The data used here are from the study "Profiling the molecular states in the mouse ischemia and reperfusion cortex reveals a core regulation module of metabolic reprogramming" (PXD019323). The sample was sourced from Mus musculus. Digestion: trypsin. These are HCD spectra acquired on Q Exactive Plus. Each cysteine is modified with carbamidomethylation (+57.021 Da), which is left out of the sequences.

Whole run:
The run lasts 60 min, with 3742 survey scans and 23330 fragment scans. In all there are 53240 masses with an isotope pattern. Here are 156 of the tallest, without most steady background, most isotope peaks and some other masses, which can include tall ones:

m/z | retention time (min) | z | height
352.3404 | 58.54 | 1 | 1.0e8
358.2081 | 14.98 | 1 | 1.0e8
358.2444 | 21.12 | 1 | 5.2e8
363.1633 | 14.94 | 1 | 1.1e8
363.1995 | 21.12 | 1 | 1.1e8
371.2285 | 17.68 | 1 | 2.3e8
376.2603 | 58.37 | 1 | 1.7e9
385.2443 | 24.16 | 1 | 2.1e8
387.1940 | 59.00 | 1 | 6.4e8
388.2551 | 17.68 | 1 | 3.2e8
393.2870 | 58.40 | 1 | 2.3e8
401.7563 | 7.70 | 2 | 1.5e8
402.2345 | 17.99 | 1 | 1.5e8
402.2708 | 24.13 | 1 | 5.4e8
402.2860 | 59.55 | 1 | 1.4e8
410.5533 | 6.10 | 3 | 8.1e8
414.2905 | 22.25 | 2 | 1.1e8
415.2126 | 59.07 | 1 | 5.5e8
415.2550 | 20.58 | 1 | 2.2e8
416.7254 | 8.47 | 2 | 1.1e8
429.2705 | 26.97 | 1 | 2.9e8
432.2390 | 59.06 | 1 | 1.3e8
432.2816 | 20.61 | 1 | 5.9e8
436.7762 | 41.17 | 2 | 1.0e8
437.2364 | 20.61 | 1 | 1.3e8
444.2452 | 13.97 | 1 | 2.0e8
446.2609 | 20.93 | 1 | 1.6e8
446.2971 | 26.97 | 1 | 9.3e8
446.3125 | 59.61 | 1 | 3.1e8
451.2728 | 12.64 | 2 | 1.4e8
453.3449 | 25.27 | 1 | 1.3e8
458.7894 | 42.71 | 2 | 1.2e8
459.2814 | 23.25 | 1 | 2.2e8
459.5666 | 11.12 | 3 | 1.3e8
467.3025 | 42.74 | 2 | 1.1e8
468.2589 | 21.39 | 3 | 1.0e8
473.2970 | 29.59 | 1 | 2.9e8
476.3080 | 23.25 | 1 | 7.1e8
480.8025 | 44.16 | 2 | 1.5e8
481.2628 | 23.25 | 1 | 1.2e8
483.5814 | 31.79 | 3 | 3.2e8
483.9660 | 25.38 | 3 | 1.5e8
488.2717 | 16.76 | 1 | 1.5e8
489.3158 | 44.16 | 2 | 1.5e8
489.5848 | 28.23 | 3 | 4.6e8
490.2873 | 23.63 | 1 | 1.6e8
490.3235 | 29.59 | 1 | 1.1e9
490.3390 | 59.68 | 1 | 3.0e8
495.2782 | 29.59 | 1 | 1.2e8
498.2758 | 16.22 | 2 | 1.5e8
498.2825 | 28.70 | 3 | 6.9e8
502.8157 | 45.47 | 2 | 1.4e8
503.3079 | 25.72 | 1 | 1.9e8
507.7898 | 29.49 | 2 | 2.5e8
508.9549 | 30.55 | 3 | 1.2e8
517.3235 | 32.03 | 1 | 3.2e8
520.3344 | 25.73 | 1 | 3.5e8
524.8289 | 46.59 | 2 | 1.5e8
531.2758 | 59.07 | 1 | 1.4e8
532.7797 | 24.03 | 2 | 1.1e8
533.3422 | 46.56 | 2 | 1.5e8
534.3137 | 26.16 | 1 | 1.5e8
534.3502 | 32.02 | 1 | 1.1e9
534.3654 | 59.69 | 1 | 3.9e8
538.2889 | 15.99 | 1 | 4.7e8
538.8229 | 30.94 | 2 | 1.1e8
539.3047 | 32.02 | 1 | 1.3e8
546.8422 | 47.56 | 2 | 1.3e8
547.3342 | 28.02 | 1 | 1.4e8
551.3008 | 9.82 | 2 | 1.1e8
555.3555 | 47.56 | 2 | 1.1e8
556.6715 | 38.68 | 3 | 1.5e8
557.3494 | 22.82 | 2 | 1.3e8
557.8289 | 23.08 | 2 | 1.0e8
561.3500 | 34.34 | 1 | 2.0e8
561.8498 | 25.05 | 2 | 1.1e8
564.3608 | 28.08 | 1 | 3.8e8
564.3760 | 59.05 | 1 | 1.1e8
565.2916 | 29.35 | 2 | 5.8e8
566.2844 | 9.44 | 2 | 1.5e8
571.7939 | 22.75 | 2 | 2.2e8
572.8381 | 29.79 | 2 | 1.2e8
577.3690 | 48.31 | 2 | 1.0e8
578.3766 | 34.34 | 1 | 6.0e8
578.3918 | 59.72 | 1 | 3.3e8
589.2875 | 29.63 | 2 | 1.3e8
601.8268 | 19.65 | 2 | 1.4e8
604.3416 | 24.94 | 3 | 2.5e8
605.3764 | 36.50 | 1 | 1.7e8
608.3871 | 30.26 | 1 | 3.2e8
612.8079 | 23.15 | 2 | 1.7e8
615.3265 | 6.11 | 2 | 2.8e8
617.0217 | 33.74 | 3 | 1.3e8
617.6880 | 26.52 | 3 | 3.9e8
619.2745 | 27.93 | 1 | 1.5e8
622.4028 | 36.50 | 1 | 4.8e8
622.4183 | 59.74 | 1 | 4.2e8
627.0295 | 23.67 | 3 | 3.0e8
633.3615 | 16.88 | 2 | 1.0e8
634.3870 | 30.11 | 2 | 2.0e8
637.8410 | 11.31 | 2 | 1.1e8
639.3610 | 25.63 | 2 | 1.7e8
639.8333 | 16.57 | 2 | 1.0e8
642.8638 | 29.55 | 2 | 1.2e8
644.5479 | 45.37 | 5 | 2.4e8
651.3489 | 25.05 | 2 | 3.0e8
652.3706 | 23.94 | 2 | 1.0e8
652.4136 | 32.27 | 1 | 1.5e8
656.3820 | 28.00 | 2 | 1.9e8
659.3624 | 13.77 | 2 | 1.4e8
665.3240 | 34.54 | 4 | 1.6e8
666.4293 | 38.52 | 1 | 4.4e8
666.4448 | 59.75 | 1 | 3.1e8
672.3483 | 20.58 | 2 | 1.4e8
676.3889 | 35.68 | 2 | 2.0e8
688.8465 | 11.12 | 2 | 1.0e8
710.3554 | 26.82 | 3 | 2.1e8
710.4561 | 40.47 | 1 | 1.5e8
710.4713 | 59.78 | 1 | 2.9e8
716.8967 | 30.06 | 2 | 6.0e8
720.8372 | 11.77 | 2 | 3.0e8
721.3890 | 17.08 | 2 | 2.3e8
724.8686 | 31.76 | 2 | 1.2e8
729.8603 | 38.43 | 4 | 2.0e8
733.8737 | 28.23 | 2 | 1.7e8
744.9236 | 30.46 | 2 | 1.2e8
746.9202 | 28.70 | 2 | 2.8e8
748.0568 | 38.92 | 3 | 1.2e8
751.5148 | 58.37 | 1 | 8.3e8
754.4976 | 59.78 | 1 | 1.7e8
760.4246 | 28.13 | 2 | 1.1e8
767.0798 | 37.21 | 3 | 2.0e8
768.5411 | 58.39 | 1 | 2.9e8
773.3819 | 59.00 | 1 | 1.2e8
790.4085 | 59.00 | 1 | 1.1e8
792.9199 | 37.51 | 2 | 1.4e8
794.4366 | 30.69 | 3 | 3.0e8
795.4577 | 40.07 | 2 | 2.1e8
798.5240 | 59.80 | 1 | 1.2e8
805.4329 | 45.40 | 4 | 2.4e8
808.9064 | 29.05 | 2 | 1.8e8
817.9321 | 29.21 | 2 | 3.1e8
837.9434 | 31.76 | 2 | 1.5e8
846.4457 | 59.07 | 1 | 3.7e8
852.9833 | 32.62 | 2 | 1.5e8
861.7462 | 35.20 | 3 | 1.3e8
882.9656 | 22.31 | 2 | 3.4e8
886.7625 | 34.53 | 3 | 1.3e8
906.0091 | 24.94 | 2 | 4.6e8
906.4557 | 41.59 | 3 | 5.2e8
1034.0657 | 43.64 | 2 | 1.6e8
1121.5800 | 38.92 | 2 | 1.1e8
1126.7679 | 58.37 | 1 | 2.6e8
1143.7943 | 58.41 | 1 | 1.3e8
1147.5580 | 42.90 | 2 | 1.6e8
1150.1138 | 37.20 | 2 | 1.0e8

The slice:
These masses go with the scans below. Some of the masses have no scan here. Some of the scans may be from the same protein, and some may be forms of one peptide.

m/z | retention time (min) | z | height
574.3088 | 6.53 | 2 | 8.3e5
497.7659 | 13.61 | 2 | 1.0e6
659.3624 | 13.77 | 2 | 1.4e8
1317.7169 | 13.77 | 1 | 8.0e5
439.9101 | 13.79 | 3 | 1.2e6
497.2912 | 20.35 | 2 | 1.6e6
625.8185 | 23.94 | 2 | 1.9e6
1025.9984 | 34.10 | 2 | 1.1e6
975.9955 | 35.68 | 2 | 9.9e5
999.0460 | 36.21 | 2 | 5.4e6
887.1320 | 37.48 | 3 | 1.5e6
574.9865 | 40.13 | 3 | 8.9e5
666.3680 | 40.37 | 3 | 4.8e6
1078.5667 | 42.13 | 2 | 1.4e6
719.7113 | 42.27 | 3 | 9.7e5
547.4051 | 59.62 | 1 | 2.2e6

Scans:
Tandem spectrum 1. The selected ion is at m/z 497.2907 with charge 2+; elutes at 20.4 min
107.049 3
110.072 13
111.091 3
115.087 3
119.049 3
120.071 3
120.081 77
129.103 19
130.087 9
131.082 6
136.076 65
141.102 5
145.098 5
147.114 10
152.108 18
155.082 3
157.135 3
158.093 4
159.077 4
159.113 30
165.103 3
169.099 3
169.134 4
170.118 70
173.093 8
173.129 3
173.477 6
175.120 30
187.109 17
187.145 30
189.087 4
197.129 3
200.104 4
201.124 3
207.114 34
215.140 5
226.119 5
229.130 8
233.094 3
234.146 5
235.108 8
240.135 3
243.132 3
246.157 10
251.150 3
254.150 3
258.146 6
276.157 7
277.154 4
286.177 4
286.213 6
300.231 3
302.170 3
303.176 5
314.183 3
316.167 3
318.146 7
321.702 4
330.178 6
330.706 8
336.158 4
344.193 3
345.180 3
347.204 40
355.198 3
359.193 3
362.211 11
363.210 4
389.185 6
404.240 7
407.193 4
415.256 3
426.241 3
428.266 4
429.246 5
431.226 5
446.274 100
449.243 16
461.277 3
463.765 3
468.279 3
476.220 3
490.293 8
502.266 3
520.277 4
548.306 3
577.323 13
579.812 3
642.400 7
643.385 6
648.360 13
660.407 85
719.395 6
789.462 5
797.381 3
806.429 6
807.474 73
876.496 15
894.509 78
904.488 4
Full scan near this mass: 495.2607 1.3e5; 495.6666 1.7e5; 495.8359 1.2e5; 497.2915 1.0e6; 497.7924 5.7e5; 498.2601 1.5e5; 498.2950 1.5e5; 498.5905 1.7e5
Ions assigned:
  175.120 y1 +R
  246.157 y2 +A
  347.204 y3 +T
  446.274 y4 +V
  660.407 y5 +K(hib)
  330.706 y5++
  807.474 y6 +F
  404.240 y6++
  894.509 y7 +S
  187.109 b2 +VS
  548.306 b4 +FK(hib)
  158.093 y1-NH3
  229.130 y2-NH3
  330.178 y3-NH3
  428.266 y4-H2O
  429.246 y4-NH3
  642.400 y5-H2O
  643.385 y5-NH3
  321.702 y5-H2O++
  789.462 y6-H2O
  876.496 y7-H2O
  169.099 b2-H2O
  316.167 b3-H2O
  159.113 a2
  145.098 internal TA-CO
  155.082 internal TA-H2O
  173.093 internal TA
  173.129 internal VT-CO
  201.124 internal VT
  207.114 internal SF-CO
  235.108 internal SF
  362.211 internal FK(hib)
  415.256 internal K(hib)VT
  449.243 internal SFK(hib)
  461.277 internal FK(hib)V
  120.081 Imm-F
Proposed peptide: VSFK(hib)VTAR
Estimated probability: 90%
Runners-up: n/a
Protein: Sodium/potassium-transporting ATPase subunit beta-3 (Atp1b3, P97370)

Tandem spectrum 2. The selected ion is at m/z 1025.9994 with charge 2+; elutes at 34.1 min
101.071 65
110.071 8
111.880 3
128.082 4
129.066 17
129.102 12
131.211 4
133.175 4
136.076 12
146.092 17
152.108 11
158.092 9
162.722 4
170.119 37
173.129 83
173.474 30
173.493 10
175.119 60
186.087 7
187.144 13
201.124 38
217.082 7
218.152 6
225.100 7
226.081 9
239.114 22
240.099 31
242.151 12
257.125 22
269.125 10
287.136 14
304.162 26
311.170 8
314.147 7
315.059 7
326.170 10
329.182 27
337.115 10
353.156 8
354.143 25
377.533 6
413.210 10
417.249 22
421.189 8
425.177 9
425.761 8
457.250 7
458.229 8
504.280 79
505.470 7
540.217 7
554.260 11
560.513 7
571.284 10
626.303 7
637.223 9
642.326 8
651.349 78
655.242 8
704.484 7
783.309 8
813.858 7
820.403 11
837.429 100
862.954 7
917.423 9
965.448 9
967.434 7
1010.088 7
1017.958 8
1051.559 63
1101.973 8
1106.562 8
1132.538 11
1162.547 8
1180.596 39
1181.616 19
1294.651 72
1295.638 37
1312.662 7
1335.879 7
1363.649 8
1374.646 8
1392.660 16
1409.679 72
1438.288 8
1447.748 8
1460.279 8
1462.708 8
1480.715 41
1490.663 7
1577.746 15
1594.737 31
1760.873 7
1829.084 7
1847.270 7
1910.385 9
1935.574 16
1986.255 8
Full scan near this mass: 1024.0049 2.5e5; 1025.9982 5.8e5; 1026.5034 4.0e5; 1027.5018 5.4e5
Ions assigned:
  175.119 y1 +R
  304.162 y2 +E
  417.249 y3 +L
  504.280 y4 +S
  651.349 y5 +F
  837.429 y6 +W
  1051.559 y7 +K(hib)
  1180.596 y8 +E
  1294.651 y9 +N
  1409.679 y10 +D
  1480.715 y11 +A
  1594.737 y12 +N
  201.124 b2 +SL
  329.182 b3 +Q
  571.284 b5 +QN
  642.326 b6 +A
  158.092 y1-NH3
  287.136 y2-NH3
  820.403 y6-NH3
  1392.660 y10-NH3
  1462.708 y11-H2O
  1577.746 y12-NH3
  917.423 y14-NH3++
  311.170 b3-H2O
  554.260 b5-NH3
  173.129 a2
  186.087 internal NA
  242.151 internal LQ
  257.125 internal QQ
  314.147 internal QNA
  421.189 internal WFS
  458.229 internal NEK(hib)
  101.071 Imm-Q
Proposed peptide: SLQQNADNEK(hib)WFSLER
Estimated probability: 90%
Runners-up: n/a
Protein: Receptor-type tyrosine-protein phosphatase N2 (Ptprn2, P80560)

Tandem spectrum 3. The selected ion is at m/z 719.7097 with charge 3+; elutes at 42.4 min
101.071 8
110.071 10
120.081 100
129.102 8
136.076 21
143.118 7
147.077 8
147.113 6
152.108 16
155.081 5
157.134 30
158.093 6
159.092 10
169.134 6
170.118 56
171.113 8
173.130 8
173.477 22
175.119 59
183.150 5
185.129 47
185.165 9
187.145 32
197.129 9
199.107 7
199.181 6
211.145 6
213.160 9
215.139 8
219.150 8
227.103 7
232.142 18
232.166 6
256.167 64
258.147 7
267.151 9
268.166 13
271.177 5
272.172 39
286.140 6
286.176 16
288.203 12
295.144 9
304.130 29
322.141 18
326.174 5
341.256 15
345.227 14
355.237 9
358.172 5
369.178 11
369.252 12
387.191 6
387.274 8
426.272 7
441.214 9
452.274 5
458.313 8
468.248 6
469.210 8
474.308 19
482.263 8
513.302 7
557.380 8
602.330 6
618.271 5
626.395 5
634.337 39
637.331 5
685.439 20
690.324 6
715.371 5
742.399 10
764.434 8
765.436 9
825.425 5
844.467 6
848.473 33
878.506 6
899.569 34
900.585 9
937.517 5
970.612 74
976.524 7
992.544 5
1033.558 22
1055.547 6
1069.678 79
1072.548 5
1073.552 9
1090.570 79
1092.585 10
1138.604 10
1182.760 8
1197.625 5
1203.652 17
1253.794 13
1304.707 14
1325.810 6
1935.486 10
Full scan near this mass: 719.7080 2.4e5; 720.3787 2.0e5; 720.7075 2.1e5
Ions assigned:
  175.119 y1 +R
  288.203 y2 +I
  387.274 y3 +V
  474.308 y4 +S
  634.337 y5 +C
  848.473 y6 +K(hib)
  976.524 y7 +Q
  1033.558 y8 +G
  1090.570 y9 +G
  1203.652 y10 +L
  602.330 y10++
  1304.707 y11 +T
  322.141 b3 +SSF
  469.210 b4 +F
  158.093 y1-NH3
  271.177 y2-NH3
  1072.548 y9-H2O
  1073.552 y9-NH3
  304.130 b3-H2O
  147.077 a2
  441.214 a4
  286.140 internal N(deam)GL
  387.191 internal N(deam)GLT
  101.071 Imm-Q
  120.081 Imm-F
Proposed peptide: SSFFVN(deam)GLTLGGQK(hib)CSVIR
Estimated probability: 85%
Runners-up: n/a
Protein: Profilin-1 (Pfn1, P62962)

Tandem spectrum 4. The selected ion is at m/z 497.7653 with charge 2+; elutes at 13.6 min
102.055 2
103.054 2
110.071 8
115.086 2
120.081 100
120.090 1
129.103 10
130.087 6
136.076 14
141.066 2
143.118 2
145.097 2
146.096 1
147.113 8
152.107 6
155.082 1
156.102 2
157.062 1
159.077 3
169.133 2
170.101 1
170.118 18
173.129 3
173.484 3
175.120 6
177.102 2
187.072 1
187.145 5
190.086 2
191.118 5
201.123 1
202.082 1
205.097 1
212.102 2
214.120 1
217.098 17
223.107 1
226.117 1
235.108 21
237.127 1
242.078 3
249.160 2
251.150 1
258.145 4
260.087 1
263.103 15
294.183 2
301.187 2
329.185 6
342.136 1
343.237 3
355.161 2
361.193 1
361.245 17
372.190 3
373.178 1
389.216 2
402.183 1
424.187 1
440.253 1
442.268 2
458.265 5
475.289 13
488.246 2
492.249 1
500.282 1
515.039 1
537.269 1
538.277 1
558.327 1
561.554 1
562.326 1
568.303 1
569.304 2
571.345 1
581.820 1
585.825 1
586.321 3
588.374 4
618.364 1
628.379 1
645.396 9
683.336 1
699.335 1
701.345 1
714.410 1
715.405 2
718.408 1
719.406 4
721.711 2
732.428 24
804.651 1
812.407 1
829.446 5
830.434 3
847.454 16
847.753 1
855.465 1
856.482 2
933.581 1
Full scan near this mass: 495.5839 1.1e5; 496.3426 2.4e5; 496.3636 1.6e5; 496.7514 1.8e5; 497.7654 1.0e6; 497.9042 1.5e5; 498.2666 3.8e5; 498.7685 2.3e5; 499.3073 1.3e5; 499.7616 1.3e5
Ions assigned:
  147.113 y1 +K
  361.245 y2 +K(hib)
  475.289 y3 +N
  588.374 y4 +L
  645.396 y5 +G
  732.428 y6 +S
  847.454 y7 +D
  263.103 b2 +FD
  129.103 y1-H2O
  130.087 y1-NH3
  343.237 y2-H2O
  458.265 y3-NH3
  571.345 y4-NH3
  714.410 y6-H2O
  715.405 y6-NH3
  829.446 y7-H2O
  830.434 y7-NH3
  235.108 a2
  242.078 internal DSG-H2O
  258.145 internal SGL
  260.087 internal DSG
  301.187 internal NK(hib)-CO
  329.185 internal NK(hib)
  372.190 internal SGLN
  442.268 internal LNK(hib)
  120.081 Imm-F
Proposed peptide: FDSGLNK(hib)K
Estimated probability: 90%
Runners-up: n/a
Protein: Sodium/potassium-transporting ATPase subunit beta-3 (Atp1b3, P97370)

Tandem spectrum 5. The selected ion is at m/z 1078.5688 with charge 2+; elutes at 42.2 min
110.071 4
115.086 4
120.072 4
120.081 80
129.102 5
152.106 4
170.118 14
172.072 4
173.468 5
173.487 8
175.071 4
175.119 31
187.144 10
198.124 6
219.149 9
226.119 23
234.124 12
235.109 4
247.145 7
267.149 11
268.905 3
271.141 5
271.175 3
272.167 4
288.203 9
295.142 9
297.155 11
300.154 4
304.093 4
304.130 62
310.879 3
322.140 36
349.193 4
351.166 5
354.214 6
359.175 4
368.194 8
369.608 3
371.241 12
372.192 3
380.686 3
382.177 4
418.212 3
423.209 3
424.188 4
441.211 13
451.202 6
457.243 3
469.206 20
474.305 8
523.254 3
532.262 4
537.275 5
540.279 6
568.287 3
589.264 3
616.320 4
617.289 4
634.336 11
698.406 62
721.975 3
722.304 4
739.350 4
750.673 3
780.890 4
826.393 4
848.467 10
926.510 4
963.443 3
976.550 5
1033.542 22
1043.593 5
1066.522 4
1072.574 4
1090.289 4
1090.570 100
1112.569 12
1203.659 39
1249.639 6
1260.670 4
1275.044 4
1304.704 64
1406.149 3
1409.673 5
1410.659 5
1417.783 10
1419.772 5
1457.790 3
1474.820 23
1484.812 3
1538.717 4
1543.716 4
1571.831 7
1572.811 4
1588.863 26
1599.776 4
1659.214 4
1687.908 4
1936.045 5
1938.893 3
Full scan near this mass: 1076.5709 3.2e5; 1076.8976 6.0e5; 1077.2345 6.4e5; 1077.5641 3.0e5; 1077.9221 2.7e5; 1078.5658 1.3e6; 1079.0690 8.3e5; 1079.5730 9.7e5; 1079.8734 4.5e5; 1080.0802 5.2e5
Against scan 3, this peptide measures about 0.98 Da lighter. Recurring here: scan 3's y2, y4, y5, y6, y8, y9, y10 and y11.
Ions assigned:
  175.119 y1 +R
  288.203 y2 +I
  474.305 y4 +SV
  634.336 y5 +C
  848.467 y6 +K(hib)
  1033.542 y8 +GQ
  1090.570 y9 +G
  1203.659 y10 +L
  1304.704 y11 +T
  1417.783 y12 +L
  1474.820 y13 +G
  1588.863 y14 +N
  1687.908 y15 +V
  175.071 b2 +SS
  322.140 b3 +F
  469.206 b4 +F
  739.350 b7 +VNG
  271.175 y2-NH3
  616.320 y5-H2O
  1072.574 y9-H2O
  537.275 y9-NH3++
  1457.790 y13-NH3
  1571.831 y14-NH3
  304.130 b3-H2O
  451.202 b4-H2O
  441.211 a4
  172.072 internal NG
  219.149 internal FV-CO
  235.109 internal SF
  247.145 internal FV
  267.149 internal FF-CO
  271.141 internal VNG
  295.142 internal FF
  382.177 internal SFF
  418.212 internal FVNG
  457.243 internal GGQK(hib)
  120.081 Imm-F
Proposed peptide: SSFFVNGLTLGGQK(hib)CSVIR
Estimated probability: 90%
Runners-up: n/a
Protein: Profilin-1 (Pfn1, P62962)

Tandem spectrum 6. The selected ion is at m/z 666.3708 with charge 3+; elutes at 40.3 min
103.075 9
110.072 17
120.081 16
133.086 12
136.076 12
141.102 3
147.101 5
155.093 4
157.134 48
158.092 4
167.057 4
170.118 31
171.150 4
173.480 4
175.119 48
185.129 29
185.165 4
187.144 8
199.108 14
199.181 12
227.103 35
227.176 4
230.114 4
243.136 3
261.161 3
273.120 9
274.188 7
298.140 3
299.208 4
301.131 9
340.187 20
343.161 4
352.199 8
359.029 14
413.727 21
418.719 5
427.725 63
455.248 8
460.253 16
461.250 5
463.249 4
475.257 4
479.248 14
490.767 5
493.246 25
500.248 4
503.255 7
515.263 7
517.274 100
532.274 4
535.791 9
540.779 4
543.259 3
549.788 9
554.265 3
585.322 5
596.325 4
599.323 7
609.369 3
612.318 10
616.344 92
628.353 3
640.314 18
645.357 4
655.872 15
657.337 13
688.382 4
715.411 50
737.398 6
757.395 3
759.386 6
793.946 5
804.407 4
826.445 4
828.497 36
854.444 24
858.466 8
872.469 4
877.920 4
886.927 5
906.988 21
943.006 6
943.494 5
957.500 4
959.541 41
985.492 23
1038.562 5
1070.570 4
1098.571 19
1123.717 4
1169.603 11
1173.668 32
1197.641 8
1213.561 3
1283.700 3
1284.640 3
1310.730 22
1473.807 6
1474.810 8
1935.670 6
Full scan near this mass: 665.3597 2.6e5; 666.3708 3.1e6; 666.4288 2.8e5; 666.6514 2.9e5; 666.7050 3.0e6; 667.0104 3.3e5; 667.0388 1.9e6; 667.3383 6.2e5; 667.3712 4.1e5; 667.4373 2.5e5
Ions assigned:
  175.119 y1 +R
  460.253 y4 +GID
  517.274 y5 +G
  616.344 y6 +V
  715.411 y7 +V
  828.497 y8 +L
  959.541 y9 +M
  1173.668 y10 +K(hib)
  1310.730 y11 +H
  655.872 y11++
  1473.807 y12 +Y
  737.398 y12++
  793.946 y13++ +L
  858.466 y14++ +E
  906.988 y15++ +P
  185.129 b2 +IA
  1038.562 b8
  1169.603 b9 +M
  158.092 y1-NH3
  273.120 y2-NH3
  500.248 y5-NH3
  599.323 y6-NH3
  157.134 a2
  199.108 internal PE-CO
  227.103 internal PE
  243.136 internal EL
  298.140 internal APE
  301.131 internal YH
  340.187 internal PEL
  343.161 internal GGID
  352.199 internal HK(hib)
  503.255 internal PELY
  515.263 internal YHK(hib)
  543.259 internal ELYH
  596.325 internal HK(hib)ML
  640.314 internal PELYH
  854.444 internal PELYHK(hib)
  110.072 Imm-H
  136.076 Imm-Y
  1474.810 y12 M+1
Proposed peptide: IAPELYHK(hib)MLVVGGIDR
Estimated probability: 90%
Runners-up: n/a
Protein: Lysine--tRNA ligase (Kars1, Q99MN1)

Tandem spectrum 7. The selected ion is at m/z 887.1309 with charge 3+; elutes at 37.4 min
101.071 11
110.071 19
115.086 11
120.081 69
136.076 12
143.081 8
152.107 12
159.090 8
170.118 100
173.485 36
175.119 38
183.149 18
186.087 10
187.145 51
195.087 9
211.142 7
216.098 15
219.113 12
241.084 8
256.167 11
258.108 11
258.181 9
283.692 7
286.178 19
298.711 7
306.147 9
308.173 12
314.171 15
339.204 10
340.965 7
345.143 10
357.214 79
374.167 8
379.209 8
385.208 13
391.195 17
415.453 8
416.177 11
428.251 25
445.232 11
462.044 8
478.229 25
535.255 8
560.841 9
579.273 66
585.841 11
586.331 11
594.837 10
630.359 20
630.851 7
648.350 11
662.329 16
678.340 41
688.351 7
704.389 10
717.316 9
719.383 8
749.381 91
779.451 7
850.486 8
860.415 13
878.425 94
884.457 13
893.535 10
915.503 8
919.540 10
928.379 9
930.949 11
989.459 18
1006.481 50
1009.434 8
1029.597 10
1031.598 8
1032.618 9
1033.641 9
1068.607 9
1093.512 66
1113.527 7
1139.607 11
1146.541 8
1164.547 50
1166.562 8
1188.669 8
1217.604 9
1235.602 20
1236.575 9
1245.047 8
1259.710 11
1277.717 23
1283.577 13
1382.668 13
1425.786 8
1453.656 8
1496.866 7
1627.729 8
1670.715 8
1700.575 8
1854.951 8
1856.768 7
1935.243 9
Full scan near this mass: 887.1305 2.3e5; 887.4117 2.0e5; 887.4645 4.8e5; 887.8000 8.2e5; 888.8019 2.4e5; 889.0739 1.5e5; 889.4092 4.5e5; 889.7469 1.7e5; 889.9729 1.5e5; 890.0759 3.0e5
Ions assigned:
  175.119 y1 +R
  391.195 y3 +SE
  478.229 y4 +S
  579.273 y5 +T
  678.340 y6 +V
  749.381 y7 +A
  878.425 y8 +E
  1006.481 y9 +Q
  1093.512 y10 +S
  1164.547 y11 +A
  1235.602 y12 +A
  1382.668 y13 +F
  1627.729 y16 +SSA
  143.081 b2 +AA
  357.214 b3 +K(hib)
  428.251 b4 +A
  919.540 b9
  1032.618 b10 +L
  1277.717 b13 +SSA
  374.167 y3-NH3
  860.415 y8-H2O
  989.459 y9-NH3
  1146.541 y11-H2O
  930.949 y18-NH3++
  339.204 b3-H2O
  1188.669 b12-H2O
  594.837 b12-H2O++
  1259.710 b13-H2O
  630.359 b13-H2O++
  630.851 b13-NH3++
  704.389 b14-NH3++
  115.086 a2
  195.087 internal GH
  216.098 internal SQ
  219.113 internal AF
  256.167 internal ALA
  258.108 internal QE
  258.181 internal AK(hib)-CO
  286.178 internal AK(hib)
  306.147 internal SAF
  308.173 internal LGH
  345.143 internal SQE
  379.209 internal ALGH
  416.177 internal ASQE
  101.071 Imm-Q
  110.071 Imm-H
  120.081 Imm-F
Proposed peptide: AAK(hib)ALALGHLSSAFAASQEAVTSSER
Estimated probability: 90%
Runners-up: n/a
Protein: GPI-anchor transamidase component PIGS (Pigs, Q6PD26)

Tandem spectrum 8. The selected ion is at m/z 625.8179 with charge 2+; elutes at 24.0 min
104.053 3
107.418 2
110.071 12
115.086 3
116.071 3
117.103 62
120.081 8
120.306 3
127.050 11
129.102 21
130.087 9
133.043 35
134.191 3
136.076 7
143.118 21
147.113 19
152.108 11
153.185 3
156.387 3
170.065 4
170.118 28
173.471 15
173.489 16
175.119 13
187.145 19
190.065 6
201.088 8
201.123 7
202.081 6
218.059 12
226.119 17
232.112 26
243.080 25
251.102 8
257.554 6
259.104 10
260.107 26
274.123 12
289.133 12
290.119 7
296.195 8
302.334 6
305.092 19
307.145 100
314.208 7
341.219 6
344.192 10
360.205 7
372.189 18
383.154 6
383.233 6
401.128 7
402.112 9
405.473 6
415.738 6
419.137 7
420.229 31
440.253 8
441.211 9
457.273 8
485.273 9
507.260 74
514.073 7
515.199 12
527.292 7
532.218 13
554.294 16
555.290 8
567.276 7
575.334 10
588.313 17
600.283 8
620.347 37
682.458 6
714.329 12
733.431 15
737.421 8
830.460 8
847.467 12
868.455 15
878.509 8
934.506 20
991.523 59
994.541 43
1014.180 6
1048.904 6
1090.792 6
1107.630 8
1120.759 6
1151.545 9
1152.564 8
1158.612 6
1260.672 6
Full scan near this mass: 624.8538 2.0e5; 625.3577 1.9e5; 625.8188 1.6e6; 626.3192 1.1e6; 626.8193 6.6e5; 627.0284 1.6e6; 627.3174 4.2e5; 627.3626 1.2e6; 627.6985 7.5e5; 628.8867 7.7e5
Ions assigned:
  147.113 y1 +K
  307.145 y2 +C
  420.229 y3 +I
  507.260 y4 +S
  620.347 y5 +L
  733.431 y6 +L
  847.467 y7 +N
  934.506 y8 +S
  991.523 y9 +G
  1151.545 y10 +C
  260.107 b2 +VC
  129.102 y1-H2O
  130.087 y1-NH3
  290.119 y2-NH3
  567.276 y10-H2O++
  232.112 a2
  289.133 a3
  259.104 internal GSN
  305.092 internal CGS
  314.208 internal LLS
  341.219 internal NLL
  372.189 internal GSNL
  419.137 internal CGSN
  133.043 Imm-C(cam)
Proposed peptide: VCGSNLLSICK
Estimated probability: 99%
Runners-up: n/a
Protein: Myelin proteolipid protein (Plp1, P60202)

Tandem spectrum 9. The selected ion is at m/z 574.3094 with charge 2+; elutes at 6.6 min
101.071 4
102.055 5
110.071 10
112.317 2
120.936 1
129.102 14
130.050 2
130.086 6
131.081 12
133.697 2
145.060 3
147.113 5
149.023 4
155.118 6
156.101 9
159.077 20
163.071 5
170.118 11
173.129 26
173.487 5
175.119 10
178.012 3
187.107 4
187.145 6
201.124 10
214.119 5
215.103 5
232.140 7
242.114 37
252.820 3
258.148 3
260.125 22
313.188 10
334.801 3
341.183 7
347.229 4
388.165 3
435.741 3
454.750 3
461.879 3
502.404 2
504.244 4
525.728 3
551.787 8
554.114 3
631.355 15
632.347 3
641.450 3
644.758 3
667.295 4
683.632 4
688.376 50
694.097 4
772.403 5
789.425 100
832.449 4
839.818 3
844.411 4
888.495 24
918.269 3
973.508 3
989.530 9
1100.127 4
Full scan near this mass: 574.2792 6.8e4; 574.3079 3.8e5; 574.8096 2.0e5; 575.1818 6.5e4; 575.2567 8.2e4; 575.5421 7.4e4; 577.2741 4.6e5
Ions assigned:
  175.119 y1 +R
  232.140 y2 +G
  631.355 y5 +GQK(hib)
  688.376 y6 +G
  789.425 y7 +T
  888.495 y8 +V
  159.077 b2 +SA
  260.125 b3 +T
  973.508 b10
  772.403 y7-NH3
  435.741 y8-H2O++
  242.114 b3-H2O
  341.183 b4-H2O
  131.081 a2
  173.129 internal TV-CO
  201.124 internal TV
  258.148 internal VTG
  101.071 Imm-Q
Proposed peptide: SATVTGGQK(hib)GR
Estimated probability: 90%
Runners-up: n/a
Protein: Myelin proteolipid protein (Plp1, P60202)

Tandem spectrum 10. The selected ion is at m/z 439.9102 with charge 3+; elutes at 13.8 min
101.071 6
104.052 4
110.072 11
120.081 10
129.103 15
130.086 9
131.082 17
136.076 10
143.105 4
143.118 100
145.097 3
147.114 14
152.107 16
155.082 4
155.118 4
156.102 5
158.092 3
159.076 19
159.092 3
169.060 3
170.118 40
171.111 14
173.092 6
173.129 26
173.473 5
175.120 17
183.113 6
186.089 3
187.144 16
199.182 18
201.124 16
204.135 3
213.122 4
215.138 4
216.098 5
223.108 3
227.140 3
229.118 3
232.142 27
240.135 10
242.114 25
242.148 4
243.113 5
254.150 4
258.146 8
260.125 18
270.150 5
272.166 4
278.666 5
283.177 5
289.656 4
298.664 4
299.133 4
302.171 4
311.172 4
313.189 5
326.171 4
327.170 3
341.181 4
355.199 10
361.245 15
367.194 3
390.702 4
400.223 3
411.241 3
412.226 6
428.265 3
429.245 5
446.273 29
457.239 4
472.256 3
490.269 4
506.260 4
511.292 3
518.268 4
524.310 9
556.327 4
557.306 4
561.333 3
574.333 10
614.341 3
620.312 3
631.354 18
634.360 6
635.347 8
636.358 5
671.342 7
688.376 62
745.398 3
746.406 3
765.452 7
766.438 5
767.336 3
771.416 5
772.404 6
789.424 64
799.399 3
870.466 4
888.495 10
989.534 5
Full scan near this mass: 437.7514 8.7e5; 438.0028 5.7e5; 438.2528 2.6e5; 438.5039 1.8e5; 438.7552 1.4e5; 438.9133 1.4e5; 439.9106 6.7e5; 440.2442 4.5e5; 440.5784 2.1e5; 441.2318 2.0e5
Relative to scan 9, this peptide measures about 170.10 Da heavier. Recurring here: scan 9's y1, y2, y5, y6, y7 and y8.
Ions assigned:
  175.120 y1 +R
  232.142 y2 +G
  446.273 y3 +K(hib)
  574.333 y4 +Q
  631.354 y5 +G
  688.376 y6 +G
  789.424 y7 +T
  888.495 y8 +V
  989.534 y9 +T
  171.111 b2 +GL
  258.146 b3 +S
  158.092 y1-NH3
  428.265 y3-H2O
  429.245 y3-NH3
  557.306 y4-NH3
  771.416 y7-H2O
  772.404 y7-NH3
  240.135 b3-H2O
  311.172 b4-H2O
  511.292 b6-H2O
  143.118 a2
  131.082 internal SA-CO
  145.097 internal AT-CO
  155.082 internal AT-H2O
  159.076 internal SA
  173.092 internal AT
  173.129 internal LS-CO
  183.113 internal LS-H2O
  186.089 internal GQ
  201.124 internal LS
  216.098 internal TGG
  242.114 internal SAT-H2O
  260.125 internal SAT
  302.171 internal TVT
  400.223 internal GQK(hib)
  457.239 internal GGQK(hib)
  101.071 Imm-Q
Proposed peptide: GLSATVTGGQK(hib)GR
Estimated probability: 90%
Runners-up: n/a
Protein: Myelin proteolipid protein (Plp1, P60202)

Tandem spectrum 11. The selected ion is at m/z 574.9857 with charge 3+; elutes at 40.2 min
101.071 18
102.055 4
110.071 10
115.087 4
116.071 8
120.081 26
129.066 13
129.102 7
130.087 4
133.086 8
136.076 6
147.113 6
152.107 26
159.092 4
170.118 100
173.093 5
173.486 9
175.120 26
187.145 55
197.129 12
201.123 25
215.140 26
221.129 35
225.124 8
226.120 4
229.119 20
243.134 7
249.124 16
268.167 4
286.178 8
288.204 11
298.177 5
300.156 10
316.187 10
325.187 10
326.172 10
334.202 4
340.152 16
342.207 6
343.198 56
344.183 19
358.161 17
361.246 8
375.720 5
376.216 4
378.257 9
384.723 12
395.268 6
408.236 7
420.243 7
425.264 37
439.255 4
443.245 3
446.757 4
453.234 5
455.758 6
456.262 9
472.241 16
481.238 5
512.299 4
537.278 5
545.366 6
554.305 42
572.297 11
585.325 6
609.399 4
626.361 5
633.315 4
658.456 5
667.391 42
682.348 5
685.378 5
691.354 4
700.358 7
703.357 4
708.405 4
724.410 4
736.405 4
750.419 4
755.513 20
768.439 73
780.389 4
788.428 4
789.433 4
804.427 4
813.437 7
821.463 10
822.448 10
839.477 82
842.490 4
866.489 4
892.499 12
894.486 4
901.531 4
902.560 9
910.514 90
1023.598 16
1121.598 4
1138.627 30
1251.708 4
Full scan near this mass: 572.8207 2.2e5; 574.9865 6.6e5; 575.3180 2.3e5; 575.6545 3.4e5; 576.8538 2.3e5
Ions assigned:
  175.120 y1 +R
  288.204 y2 +L
  425.264 y3 +H
  554.305 y4 +E
  667.391 y5 +L
  334.202 y5++
  768.439 y6 +T
  384.723 y6++
  839.477 y7 +A
  420.243 y7++
  910.514 y8 +A
  455.758 y8++
  1023.598 y9 +I
  512.299 y9++
  1138.627 y10 +D
  1251.708 y11 +I
  626.361 y11++
  129.066 b2 +GA
  343.198 b3 +K(hib)
  472.241 b4 +E
  585.325 b5 +I
  700.358 b6 +D
  813.437 b7 +I
  408.236 y3-NH3
  537.278 y4-NH3
  375.720 y6-H2O++
  821.463 y7-H2O
  822.448 y7-NH3
  892.499 y8-H2O
  446.757 y8-H2O++
  1121.598 y10-NH3
  789.433 y13-NH3++
  325.187 b3-H2O
  326.172 b3-NH3
  682.348 b6-H2O
  101.071 a2
  173.093 internal AT
  187.145 internal TL-CO
  197.129 internal TL-H2O
  201.123 internal ID-CO
  215.140 internal TL
  225.124 internal EI-H2O
  229.119 internal ID
  243.134 internal EI
  286.178 internal AK(hib)
  300.156 internal DIA
  316.187 internal K(hib)E-CO
  340.152 internal EID-H2O
  342.207 internal IDI
  344.183 internal K(hib)E
  358.161 internal EID
  572.297 internal K(hib)EID
  102.055 Imm-E
  110.071 Imm-H
Proposed peptide: GAK(hib)EIDIAATLEHLR
Estimated probability: 90%
Runners-up: n/a
Protein: Receptor-type tyrosine-protein phosphatase N2 (Ptprn2, P80560)

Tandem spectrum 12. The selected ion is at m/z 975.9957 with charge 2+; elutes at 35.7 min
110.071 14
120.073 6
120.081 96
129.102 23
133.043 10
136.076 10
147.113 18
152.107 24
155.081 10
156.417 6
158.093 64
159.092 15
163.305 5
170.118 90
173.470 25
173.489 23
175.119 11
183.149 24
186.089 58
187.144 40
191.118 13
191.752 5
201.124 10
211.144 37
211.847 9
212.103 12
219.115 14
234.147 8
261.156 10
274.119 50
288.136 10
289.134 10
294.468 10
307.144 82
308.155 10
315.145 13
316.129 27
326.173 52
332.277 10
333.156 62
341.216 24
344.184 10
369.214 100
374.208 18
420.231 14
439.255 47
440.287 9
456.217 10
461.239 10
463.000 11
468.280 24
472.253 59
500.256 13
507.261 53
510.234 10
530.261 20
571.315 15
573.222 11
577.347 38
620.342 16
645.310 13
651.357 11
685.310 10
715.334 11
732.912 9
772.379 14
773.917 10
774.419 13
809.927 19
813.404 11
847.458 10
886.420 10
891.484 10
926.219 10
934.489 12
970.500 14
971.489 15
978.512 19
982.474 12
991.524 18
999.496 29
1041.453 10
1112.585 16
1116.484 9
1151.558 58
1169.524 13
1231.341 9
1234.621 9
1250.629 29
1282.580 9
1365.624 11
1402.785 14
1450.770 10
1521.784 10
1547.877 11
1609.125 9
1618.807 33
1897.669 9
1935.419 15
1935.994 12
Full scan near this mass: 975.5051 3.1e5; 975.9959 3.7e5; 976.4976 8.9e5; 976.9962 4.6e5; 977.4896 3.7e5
Relative to scan 8, this peptide measures about 700.36 Da heavier. The peaks in common include that scan's y2, y3, y4, y5, y7, y8, y9 and y10.
Ions assigned:
  147.113 y1 +K
  307.144 y2 +C
  420.231 y3 +I
  507.261 y4 +S
  620.342 y5 +L
  847.458 y7 +NL
  934.489 y8 +S
  991.524 y9 +G
  1151.558 y10 +C
  1250.629 y11 +V
  1521.784 y13 +GK(hib)
  1618.807 y14 +P
  809.927 y14++
  186.089 b2 +NA
  333.156 b3 +F
  129.102 y1-H2O
  289.134 y2-H2O
  315.145 b3-H2O
  316.129 b3-NH3
  158.093 a2
  341.216 internal NLL
  369.214 internal PGK(hib)
  468.280 internal PGK(hib)V
  120.081 Imm-F
  133.043 Imm-C(cam)
Proposed peptide: NAFPGK(hib)VCGSNLLSICK
Estimated probability: 90%
Runners-up: n/a
Protein: Myelin proteolipid protein (Plp1, P60202)

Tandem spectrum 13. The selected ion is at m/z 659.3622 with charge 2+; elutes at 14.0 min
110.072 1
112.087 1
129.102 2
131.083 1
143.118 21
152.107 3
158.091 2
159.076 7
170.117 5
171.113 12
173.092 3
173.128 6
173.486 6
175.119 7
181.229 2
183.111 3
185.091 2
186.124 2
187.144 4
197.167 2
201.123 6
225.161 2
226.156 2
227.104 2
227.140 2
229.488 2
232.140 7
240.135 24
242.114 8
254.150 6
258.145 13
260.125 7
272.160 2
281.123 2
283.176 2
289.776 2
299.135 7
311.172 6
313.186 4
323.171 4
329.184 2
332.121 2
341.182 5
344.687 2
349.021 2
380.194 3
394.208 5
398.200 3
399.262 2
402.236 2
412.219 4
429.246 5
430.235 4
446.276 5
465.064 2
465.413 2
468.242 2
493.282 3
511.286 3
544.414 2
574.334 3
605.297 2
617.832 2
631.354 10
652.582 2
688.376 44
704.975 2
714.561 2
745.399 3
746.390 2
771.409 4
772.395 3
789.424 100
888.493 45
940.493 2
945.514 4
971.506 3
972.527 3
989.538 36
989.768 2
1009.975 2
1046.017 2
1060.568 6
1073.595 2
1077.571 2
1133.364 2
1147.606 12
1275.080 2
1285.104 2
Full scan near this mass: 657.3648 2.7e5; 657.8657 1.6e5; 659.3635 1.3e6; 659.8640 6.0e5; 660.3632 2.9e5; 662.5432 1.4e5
Same neutral mass as scan 10, at another charge and at about the same time. Recurring here: that scan's y2, y3, y4, y5, y6, y7, y8 and y9.
Ions assigned:
  175.119 y1 +R
  232.140 y2 +G
  446.276 y3 +K(hib)
  574.334 y4 +Q
  631.354 y5 +G
  688.376 y6 +G
  344.687 y6++
  789.424 y7 +T
  888.493 y8 +V
  989.538 y9 +T
  1060.568 y10 +A
  1147.606 y11 +S
  171.113 b2 +GL
  258.145 b3 +S
  329.184 b4 +A
  430.235 b5 +T
  158.091 y1-NH3
  429.246 y3-NH3
  771.409 y7-H2O
  772.395 y7-NH3
  972.527 y9-NH3
  240.135 b3-H2O
  311.172 b4-H2O
  412.219 b5-H2O
  511.286 b6-H2O
  143.118 a2
  402.236 a5
  131.083 internal SA-CO
  159.076 internal SA
  173.092 internal AT
  173.128 internal LS-CO
  183.111 internal LS-H2O
  201.123 internal LS
  242.114 internal SAT-H2O
  260.125 internal SAT
  272.160 internal K(hib)G
  112.087 Imm-R-NH3
Proposed peptide: GLSATVTGGQK(hib)GR
Estimated probability: 90%
Runners-up: n/a
Protein: Myelin proteolipid protein (Plp1, P60202)

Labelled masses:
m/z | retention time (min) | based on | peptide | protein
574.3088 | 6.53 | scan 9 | SATVTGGQK(hib)GR | Plp1
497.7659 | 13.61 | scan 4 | FDSGLNK(hib)K | Atp1b3
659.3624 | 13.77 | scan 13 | GLSATVTGGQK(hib)GR | Plp1
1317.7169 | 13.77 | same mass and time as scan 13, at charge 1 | GLSATVTGGQK(hib)GR | Plp1
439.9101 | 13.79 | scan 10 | GLSATVTGGQK(hib)GR | Plp1
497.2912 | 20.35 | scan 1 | VSFK(hib)VTAR | Atp1b3
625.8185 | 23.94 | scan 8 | VCGSNLLSICK | Plp1
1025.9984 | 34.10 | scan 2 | SLQQNADNEK(hib)WFSLER | Ptprn2
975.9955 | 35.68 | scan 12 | NAFPGK(hib)VCGSNLLSICK | Plp1
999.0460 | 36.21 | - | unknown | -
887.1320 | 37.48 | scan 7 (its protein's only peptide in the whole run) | AAK(hib)ALALGHLSSAFAASQEAVTSSER | Pigs (rests on one peptide)
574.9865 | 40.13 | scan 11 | GAK(hib)EIDIAATLEHLR | Ptprn2
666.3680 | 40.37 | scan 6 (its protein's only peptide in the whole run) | IAPELYHK(hib)MLVVGGIDR | Kars1 (rests on one peptide)
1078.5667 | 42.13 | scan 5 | SSFFVNGLTLGGQK(hib)CSVIR | Pfn1
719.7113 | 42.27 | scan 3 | SSFFVN(deam)GLTLGGQK(hib)CSVIR | Pfn1
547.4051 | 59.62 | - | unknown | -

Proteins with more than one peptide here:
- Scans 1 and 4: 2 peptides of Sodium/potassium-transporting ATPase subunit beta-3 (Atp1b3, P97370). These scans cover residues 236-243 and 270-277 of its 278 residues.
- Scans 2 and 11: 2 peptides of Receptor-type tyrosine-protein phosphatase N2 (Ptprn2, P80560). These scans cover residues 127-142 and 954-968 of its 1001 residues.
- Scans 8, 9, 10, 12 and 13: 4 peptides of Myelin proteolipid protein (Plp1, P60202). These scans cover residues 112-124 and 213-229 of its 277 residues.